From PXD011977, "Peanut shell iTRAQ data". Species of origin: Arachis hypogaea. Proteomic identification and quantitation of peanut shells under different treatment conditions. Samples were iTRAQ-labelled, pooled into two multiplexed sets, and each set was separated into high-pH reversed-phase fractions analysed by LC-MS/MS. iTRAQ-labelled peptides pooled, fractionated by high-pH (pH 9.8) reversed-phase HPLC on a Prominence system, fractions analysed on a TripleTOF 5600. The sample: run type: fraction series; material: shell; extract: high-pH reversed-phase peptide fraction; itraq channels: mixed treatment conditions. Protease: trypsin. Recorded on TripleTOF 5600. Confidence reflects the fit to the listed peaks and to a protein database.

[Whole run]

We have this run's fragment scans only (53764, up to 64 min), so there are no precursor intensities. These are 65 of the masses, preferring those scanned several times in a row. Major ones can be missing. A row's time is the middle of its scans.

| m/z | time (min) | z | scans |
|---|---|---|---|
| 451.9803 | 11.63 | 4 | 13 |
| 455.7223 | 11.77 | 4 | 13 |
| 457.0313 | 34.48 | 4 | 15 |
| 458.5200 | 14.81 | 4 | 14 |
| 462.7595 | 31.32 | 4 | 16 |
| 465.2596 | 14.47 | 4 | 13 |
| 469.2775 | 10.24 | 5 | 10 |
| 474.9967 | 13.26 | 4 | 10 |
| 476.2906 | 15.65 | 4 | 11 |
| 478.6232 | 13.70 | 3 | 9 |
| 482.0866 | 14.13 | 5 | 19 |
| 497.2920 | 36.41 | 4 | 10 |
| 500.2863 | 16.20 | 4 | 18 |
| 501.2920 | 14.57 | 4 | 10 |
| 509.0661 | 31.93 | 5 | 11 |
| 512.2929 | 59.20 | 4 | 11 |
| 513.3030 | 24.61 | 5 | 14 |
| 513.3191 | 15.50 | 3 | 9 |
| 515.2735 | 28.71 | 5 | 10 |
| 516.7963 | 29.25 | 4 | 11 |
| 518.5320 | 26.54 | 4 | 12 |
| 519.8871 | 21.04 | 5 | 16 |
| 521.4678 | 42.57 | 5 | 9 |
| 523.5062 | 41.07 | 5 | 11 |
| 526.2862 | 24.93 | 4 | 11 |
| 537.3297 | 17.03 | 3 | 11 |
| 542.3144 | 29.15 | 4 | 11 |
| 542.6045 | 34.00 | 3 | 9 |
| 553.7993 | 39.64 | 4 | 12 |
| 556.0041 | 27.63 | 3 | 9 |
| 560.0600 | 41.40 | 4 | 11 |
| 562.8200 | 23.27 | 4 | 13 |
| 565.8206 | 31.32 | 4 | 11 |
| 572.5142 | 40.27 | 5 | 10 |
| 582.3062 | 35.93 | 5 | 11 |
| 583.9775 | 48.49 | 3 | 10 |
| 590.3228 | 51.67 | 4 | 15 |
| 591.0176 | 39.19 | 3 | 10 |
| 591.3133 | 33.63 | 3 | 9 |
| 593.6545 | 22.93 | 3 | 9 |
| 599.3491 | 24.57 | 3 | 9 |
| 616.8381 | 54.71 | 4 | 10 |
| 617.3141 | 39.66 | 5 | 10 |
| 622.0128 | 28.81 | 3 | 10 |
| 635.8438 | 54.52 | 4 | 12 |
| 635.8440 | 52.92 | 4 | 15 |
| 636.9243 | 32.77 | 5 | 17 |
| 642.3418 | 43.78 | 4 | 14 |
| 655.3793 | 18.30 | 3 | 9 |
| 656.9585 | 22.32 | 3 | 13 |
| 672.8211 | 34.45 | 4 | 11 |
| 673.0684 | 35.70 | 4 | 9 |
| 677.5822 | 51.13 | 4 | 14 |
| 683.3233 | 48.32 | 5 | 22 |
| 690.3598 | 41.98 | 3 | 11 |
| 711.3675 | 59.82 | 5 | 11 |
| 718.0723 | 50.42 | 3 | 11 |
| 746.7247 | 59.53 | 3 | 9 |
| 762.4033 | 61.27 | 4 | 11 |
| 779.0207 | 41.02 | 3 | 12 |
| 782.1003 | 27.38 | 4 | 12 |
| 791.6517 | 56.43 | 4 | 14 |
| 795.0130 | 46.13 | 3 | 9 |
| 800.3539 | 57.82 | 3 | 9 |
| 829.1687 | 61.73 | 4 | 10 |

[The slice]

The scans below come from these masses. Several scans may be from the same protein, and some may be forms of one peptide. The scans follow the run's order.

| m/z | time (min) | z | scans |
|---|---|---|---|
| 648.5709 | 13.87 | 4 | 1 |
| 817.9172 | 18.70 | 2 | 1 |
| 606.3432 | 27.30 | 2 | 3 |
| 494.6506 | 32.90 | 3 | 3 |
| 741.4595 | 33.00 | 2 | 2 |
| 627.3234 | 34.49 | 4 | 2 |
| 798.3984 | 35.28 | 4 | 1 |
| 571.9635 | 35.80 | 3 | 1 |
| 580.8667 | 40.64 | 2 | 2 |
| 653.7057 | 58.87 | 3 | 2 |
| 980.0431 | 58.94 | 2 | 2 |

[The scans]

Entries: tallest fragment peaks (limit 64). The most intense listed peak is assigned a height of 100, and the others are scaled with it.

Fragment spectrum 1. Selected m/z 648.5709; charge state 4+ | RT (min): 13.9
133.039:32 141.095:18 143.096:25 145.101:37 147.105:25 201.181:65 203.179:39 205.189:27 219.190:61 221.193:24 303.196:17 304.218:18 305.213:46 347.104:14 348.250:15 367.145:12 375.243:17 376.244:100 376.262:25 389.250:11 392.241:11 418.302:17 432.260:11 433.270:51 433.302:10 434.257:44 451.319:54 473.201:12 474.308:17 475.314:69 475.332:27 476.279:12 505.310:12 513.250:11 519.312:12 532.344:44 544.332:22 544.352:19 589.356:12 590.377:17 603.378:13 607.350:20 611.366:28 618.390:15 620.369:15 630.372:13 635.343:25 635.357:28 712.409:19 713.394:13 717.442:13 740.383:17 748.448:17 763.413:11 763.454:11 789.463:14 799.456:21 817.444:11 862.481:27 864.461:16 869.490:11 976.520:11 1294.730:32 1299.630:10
Peak identities: {"451.319": "y1", "712.409": "y3", "376.244": "b1", "475.314": "b2", "635.343": "b3", "862.481": "b5", "976.520": "b6", "348.250": "a1", "607.350": "a3", "347.104": "DC[+57.0215]A internal", "305.213": "intact tag"}
Likeliest peptide: [+304.2054]-AVC[+57.0215]LNNQDC[+57.0215]ALQTSTC[+57.0215]K[+304.2054]
Est. probability: 0.90
From: Expp1 protein (Ahy_A02g005734, A0A445E7Q2)

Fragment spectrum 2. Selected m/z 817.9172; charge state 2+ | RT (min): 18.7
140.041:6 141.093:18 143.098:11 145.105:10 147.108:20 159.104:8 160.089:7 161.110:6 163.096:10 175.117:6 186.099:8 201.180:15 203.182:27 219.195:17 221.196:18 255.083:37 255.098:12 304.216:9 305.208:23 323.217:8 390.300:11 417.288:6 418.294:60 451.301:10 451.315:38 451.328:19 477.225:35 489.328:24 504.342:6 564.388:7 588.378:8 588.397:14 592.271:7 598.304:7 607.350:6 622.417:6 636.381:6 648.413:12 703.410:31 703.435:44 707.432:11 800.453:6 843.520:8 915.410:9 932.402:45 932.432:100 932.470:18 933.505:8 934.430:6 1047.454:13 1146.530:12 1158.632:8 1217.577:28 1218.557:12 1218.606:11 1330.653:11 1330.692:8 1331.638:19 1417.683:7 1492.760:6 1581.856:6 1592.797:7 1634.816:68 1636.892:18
Peak identities: {"175.117": "y1", "477.225": "y5", "932.432": "y10", "1047.454": "y11", "1146.530": "y12", "1217.577": "y13", "418.294": "b1", "489.328": "b2", "588.397": "b3", "703.435": "b4", "1158.632": "b9", "915.410": "y10-17", "390.300": "a1"}
Likeliest peptide: [+304.2054]-IAVDPGSVDMGGGR
Est. probability: 0.90
From: DEAD-box ATP-dependent RNA helicase (Ahy_B07g088496, A0A444YEL8)

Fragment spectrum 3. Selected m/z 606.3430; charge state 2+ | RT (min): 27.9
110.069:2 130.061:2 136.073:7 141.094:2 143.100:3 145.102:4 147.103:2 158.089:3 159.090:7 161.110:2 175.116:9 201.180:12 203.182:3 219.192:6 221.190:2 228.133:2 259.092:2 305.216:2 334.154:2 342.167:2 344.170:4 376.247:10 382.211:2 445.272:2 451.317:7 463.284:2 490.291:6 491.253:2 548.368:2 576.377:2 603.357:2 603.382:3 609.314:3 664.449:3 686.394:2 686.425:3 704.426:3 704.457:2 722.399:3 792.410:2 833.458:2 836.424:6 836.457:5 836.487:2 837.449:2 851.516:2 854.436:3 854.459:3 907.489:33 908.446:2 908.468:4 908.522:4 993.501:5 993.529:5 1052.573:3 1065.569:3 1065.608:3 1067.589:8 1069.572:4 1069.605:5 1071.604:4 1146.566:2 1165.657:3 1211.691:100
Peak identities: {"175.116": "y1", "609.314": "y4", "722.399": "y5", "836.457": "y6", "376.247": "b1", "490.291": "b2", "603.382": "b3", "704.426": "b4", "344.170": "y2-17", "686.425": "b4-18", "1211.691": "precursor", "159.090": "immonium W"}
Likeliest peptide: [+304.2054]-ANLTFWR
Est. probability: 0.99
From: Pyruvate kinase (Ahy_A02g005459, A0A445E6P7)

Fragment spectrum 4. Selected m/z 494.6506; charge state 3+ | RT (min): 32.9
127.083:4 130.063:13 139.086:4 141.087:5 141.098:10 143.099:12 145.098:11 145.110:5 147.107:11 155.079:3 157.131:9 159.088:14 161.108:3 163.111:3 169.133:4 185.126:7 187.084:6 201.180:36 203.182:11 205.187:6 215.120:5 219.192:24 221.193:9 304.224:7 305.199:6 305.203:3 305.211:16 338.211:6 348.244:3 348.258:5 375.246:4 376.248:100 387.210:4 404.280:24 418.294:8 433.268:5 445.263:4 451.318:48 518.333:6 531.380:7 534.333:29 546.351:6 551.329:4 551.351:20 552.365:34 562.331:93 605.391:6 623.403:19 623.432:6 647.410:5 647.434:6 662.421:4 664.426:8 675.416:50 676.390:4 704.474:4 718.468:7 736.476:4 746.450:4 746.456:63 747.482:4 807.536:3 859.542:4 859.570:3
Peak identities: {"451.318": "y1", "552.365": "y2", "623.403": "y3", "736.476": "y4", "807.536": "y5", "376.248": "b1", "562.331": "b2", "675.416": "b3", "746.450": "b4", "859.542": "b5", "605.391": "y3-18", "718.468": "y4-18", "348.258": "a1", "534.333": "a2", "647.410": "a3", "305.211": "intact tag"}
Likeliest peptide: [+304.2054]-AWLALATK[+304.2054]
Est. probability: 0.99
From: ERBB-3 BINDING PROTEIN 1 (Ahy_A02g006661, A0A445AKL9)

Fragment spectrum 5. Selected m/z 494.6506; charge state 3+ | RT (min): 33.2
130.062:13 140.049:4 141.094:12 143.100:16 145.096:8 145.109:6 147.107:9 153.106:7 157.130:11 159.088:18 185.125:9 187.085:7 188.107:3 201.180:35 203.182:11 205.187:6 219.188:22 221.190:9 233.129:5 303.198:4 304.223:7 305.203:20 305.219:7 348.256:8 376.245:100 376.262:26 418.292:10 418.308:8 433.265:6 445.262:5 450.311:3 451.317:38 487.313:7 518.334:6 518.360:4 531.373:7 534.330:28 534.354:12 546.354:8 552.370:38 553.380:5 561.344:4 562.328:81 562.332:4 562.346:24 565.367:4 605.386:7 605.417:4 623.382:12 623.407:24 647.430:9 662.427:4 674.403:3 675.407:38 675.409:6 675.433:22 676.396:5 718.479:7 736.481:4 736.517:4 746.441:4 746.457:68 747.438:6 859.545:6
The same precursor as scan 4 and at about the same time. The peaks in common include that scan's b2, b3, b4, b5, y1, y2, y3 and y4.
Peak identities: {"451.317": "y1", "552.370": "y2", "623.407": "y3", "736.481": "y4", "376.245": "b1", "562.328": "b2", "675.409": "b3", "746.457": "b4", "859.545": "b5", "534.354": "y2-18", "605.386": "y3-18", "303.198": "y3-18(2+)", "718.479": "y4-18", "348.256": "a1", "534.330": "a2", "647.430": "a3"}
Likeliest peptide: [+304.2054]-AWLALATK[+304.2054]
Est. probability: 0.99
From: ERBB-3 BINDING PROTEIN 1 (Ahy_A02g006661, A0A445AKL9)

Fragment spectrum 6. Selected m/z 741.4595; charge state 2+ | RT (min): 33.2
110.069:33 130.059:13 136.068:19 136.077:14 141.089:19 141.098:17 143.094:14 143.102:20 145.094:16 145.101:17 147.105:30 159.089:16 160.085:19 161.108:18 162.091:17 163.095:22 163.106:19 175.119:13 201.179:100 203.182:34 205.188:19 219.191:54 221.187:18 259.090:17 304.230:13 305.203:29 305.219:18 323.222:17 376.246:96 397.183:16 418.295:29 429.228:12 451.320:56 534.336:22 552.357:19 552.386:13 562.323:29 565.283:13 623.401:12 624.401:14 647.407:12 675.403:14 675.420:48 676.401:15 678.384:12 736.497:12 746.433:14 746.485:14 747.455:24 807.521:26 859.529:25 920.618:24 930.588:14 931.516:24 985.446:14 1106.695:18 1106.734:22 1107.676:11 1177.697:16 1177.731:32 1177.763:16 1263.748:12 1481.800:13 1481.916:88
The same neutral mass as scan 4, in a different charge state and at about the same time. Recurring here: that scan's b1, b2, b3, b5, y1, y2, y3 and y5.
Peak identities: {"451.320": "y1", "552.357": "y2", "623.401": "y3", "736.497": "y4", "807.521": "y5", "920.618": "y6", "1106.695": "y7", "376.246": "b1", "562.323": "b2", "675.420": "b3", "859.529": "b5", "930.588": "b6", "534.336": "a2", "647.407": "a3", "159.089": "immonium W"}
Likeliest peptide: [+304.2054]-AWLALATK[+304.2054]
Est. probability: 0.99
From: ERBB-3 BINDING PROTEIN 1 (Ahy_A02g006661, A0A445AKL9)

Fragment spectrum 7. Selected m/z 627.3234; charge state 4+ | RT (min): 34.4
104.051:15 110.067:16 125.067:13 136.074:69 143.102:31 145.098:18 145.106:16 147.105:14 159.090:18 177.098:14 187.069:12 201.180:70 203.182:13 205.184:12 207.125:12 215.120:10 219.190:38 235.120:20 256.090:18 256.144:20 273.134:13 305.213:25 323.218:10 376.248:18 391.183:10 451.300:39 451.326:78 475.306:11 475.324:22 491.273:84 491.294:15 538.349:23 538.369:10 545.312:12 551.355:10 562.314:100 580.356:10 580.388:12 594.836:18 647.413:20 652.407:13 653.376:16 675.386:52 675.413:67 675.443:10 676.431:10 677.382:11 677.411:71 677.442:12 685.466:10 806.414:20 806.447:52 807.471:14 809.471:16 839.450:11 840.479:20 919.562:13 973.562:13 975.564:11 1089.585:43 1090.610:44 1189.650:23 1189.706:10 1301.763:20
Peak identities: {"451.326": "y1", "580.356": "y2", "677.411": "y3", "840.479": "y4", "376.248": "b1", "491.273": "b2", "562.314": "b3", "675.386": "b4", "806.447": "b5", "104.051": "immonium M", "136.074": "immonium Y", "305.213": "intact tag"}
Likeliest peptide: [+304.2054]-ADALMLSGESAMGQYPEK[+304.2054]
Est. probability: 0.99
From: Pyruvate kinase (Ahy_A02g005459, A0A445E6P7)

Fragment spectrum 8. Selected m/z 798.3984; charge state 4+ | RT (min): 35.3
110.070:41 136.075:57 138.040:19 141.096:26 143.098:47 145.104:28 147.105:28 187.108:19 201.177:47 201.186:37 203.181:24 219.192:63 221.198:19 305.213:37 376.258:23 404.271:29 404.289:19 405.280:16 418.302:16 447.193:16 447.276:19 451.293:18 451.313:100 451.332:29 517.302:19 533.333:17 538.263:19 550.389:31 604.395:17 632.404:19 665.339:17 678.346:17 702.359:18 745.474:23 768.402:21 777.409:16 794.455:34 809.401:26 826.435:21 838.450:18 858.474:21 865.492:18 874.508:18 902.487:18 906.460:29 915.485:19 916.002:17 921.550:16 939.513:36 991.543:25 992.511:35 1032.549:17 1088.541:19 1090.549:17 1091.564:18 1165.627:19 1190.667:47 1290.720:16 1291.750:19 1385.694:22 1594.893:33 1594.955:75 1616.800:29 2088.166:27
Peak identities: {"451.313": "y1", "550.389": "y2", "794.455": "y4", "865.492": "y5", "826.435": "b5", "939.513": "b6", "1165.627": "b8", "702.359": "b10(2+)", "1616.800": "b12", "915.485": "b14(2+)", "1385.694": "b10-18", "906.460": "b14-18(2+)", "110.070": "immonium H", "136.075": "immonium Y", "305.213": "intact tag"}
Likeliest peptide: [+304.2054]-AFDSTLPEHTVNVNYEGFAEDVK[+304.2054]
Est. probability: 0.90
From: Pyruvate kinase (Ahy_A02g005459, A0A445E6P7)

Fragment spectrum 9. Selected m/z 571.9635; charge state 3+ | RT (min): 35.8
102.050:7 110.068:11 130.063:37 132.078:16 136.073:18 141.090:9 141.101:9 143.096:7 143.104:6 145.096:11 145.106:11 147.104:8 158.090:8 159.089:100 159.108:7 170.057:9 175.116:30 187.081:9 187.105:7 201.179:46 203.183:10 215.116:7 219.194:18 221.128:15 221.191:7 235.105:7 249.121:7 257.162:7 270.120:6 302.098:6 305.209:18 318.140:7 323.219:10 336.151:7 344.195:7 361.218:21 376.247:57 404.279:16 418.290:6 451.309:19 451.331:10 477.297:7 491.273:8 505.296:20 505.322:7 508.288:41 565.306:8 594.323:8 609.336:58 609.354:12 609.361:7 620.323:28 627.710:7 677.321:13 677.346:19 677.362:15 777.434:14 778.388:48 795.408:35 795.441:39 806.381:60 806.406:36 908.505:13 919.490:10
Peak identities: {"175.116": "y1", "361.218": "y3", "508.288": "y4", "609.336": "y5", "795.408": "y6", "908.505": "y7", "376.247": "b1", "505.296": "b2", "620.323": "b3", "677.346": "b4", "806.381": "b5", "158.090": "y1-17", "257.162": "y2-17", "344.195": "y3-17", "778.388": "y6-17", "477.297": "a2", "302.098": "EDG internal", "159.089": "immonium W"}
Likeliest peptide: [+304.2054]-AEDGEIWTFSVR
Est. probability: 0.99
From: Pyruvate kinase (Ahy_A02g005459, A0A445E6P7)

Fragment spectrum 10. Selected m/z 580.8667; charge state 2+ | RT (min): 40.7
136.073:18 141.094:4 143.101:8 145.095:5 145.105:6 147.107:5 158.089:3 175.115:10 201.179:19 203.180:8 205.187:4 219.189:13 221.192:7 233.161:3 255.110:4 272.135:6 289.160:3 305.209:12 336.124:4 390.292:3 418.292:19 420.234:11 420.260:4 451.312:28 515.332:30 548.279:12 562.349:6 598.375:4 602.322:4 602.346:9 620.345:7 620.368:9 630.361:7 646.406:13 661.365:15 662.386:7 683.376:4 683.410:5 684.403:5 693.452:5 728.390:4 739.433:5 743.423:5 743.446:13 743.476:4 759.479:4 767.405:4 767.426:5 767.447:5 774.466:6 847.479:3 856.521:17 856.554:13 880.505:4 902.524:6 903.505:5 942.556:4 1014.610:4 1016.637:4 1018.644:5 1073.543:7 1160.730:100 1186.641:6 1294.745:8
Peak identities: {"289.160": "y2", "515.332": "y4", "630.361": "y5", "743.446": "y6", "418.292": "b1", "646.406": "b3", "759.479": "b4", "158.089": "y1-17", "272.135": "y2-17", "1160.730": "precursor"}
Likeliest peptide: [+304.2054]-IIDLLNR
Est. probability: 0.90
From: DEAD-box ATP-dependent RNA helicase (Ahy_B07g088496, A0A444YEL8)

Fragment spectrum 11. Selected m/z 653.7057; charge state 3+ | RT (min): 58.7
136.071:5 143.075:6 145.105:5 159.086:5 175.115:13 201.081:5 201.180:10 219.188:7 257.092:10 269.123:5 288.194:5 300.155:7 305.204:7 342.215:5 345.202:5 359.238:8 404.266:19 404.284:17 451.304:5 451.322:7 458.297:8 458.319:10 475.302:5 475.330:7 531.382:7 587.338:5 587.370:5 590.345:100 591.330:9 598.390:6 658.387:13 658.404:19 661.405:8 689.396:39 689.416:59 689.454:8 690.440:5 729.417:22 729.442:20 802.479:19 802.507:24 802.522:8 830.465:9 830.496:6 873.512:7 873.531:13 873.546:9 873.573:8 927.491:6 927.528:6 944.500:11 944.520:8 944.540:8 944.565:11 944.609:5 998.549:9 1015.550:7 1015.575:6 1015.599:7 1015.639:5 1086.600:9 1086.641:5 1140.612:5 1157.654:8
Peak identities: {"359.238": "y3", "658.387": "y6", "729.417": "y7", "830.465": "y8", "944.520": "y9", "1015.550": "y10", "1086.600": "y11", "404.284": "b1", "590.345": "b3", "689.416": "b4", "802.507": "b5", "873.531": "b6", "944.565": "b7", "1015.599": "b8", "342.215": "y3-17", "927.491": "y9-17", "1140.612": "y12-17", "300.155": "AEV internal"}
Likeliest peptide: [+304.2054]-VADVIAAANTAAEVALR
Est. probability: 0.99
From: ERBB-3 BINDING PROTEIN 1 (Ahy_A02g006661, A0A445AKL9)

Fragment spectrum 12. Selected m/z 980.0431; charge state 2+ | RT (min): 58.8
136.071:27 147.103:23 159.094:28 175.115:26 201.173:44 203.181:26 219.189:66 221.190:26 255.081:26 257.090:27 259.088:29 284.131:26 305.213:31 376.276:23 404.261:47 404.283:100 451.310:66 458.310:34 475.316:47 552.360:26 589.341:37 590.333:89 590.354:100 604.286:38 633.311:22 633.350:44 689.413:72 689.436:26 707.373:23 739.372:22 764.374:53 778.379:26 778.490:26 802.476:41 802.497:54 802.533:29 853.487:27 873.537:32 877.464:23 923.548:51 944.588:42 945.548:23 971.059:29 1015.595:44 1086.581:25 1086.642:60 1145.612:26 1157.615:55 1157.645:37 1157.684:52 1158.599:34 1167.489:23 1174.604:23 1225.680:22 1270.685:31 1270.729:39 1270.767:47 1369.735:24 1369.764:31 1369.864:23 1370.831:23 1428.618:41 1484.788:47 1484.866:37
Same neutral mass as scan 11, in a different charge state and at about the same time. The peaks in common include that scan's b1, b3, b4, b5, b6, b8 and y11.
Peak identities: {"458.310": "y4", "1086.581": "y11", "1157.615": "y12", "1270.729": "y13", "1369.764": "y14", "1484.788": "y15", "404.283": "b1", "475.316": "b2", "590.354": "b3", "689.413": "b4", "802.497": "b5", "873.537": "b6", "944.588": "b7", "1015.595": "b8", "971.059": "precursor-18(2+)", "305.213": "intact tag"}
Likeliest peptide: [+304.2054]-VADVIAAANTAAEVALR
Est. probability: 0.99
From: ERBB-3 BINDING PROTEIN 1 (Ahy_A02g006661, A0A445AKL9)

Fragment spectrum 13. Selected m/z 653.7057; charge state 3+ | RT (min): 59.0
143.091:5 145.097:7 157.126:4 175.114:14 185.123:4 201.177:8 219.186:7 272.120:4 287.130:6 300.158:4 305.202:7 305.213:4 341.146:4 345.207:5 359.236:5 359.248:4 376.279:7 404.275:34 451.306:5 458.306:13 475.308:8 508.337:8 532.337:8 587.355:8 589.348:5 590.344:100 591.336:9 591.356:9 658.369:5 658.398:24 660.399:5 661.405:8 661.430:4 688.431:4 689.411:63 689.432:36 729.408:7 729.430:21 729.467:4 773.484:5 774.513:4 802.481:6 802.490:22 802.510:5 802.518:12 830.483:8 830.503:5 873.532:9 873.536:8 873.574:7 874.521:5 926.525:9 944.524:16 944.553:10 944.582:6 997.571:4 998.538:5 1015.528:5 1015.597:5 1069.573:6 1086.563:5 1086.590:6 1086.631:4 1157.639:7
The same precursor as scan 11 and at about the same time. Shared peaks include scan 11's b7, b8, y3, y6, y7, y8, y9 and y11.
Peak identities: {"359.236": "y3", "458.306": "y4", "587.355": "y5", "658.398": "y6", "729.430": "y7", "830.483": "y8", "944.524": "y9", "1086.590": "y11", "1157.639": "y12", "404.275": "b1", "590.344": "b3", "689.411": "b4", "802.490": "b5", "873.536": "b6", "944.582": "b7", "1015.597": "b8", "998.538": "y10-17", "1069.573": "y11-17", "376.279": "a1", "300.158": "AEV internal", "305.213": "intact tag"}
Likeliest peptide: [+304.2054]-VADVIAAANTAAEVALR
Est. probability: 0.99
From: ERBB-3 BINDING PROTEIN 1 (Ahy_A02g006661, A0A445AKL9)

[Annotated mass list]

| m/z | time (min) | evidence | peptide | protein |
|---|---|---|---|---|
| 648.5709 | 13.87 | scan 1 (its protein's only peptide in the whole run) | [+304.2054]-AVC[+57.0215]LNNQDC[+57.0215]ALQTSTC[+57.0215]K[+304.2054] | Expp1 protein (A0A445E7Q2) (rests on one peptide) |
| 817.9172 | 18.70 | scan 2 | [+304.2054]-IAVDPGSVDMGGGR | DEAD-box ATP-dependent RNA helicase (A0A444YEL8) |
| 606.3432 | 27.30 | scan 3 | [+304.2054]-ANLTFWR | Pyruvate kinase (A0A445E6P7) |
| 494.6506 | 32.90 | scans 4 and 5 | [+304.2054]-AWLALATK[+304.2054] | ERBB-3 BINDING PROTEIN 1 (A0A445AKL9) |
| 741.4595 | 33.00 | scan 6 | [+304.2054]-AWLALATK[+304.2054] | ERBB-3 BINDING PROTEIN 1 (A0A445AKL9) |
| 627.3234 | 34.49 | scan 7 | [+304.2054]-ADALMLSGESAMGQYPEK[+304.2054] | Pyruvate kinase (A0A445E6P7) |
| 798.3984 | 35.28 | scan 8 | [+304.2054]-AFDSTLPEHTVNVNYEGFAEDVK[+304.2054] | Pyruvate kinase (A0A445E6P7) |
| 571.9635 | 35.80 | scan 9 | [+304.2054]-AEDGEIWTFSVR | Pyruvate kinase (A0A445E6P7) |
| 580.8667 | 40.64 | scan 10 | [+304.2054]-IIDLLNR | DEAD-box ATP-dependent RNA helicase (A0A444YEL8) |
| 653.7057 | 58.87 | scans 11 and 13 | [+304.2054]-VADVIAAANTAAEVALR | ERBB-3 BINDING PROTEIN 1 (A0A445AKL9) |
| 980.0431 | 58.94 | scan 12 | [+304.2054]-VADVIAAANTAAEVALR | ERBB-3 BINDING PROTEIN 1 (A0A445AKL9) |

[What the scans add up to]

- Scans 2 and 10: 2 peptides of DEAD-box ATP-dependent RNA helicase (Ahy_B07g088496, A0A444YEL8). These scans cover residues 261-267 and 527-540 of its 683 residues.
- Scans 3, 7, 8 and 9: 4 peptides of Pyruvate kinase (Ahy_A02g005459, A0A445E6P7). These scans cover residues 170-204, 242-248 and 400-417 of its 566 residues.
- Scans 4, 5, 6, 11, 12 and 13: 2 peptides of ERBB-3 BINDING PROTEIN 1 (Ahy_A02g006661, A0A445AKL9). These scans cover residues 137-153 and 350-357 of its 390 residues.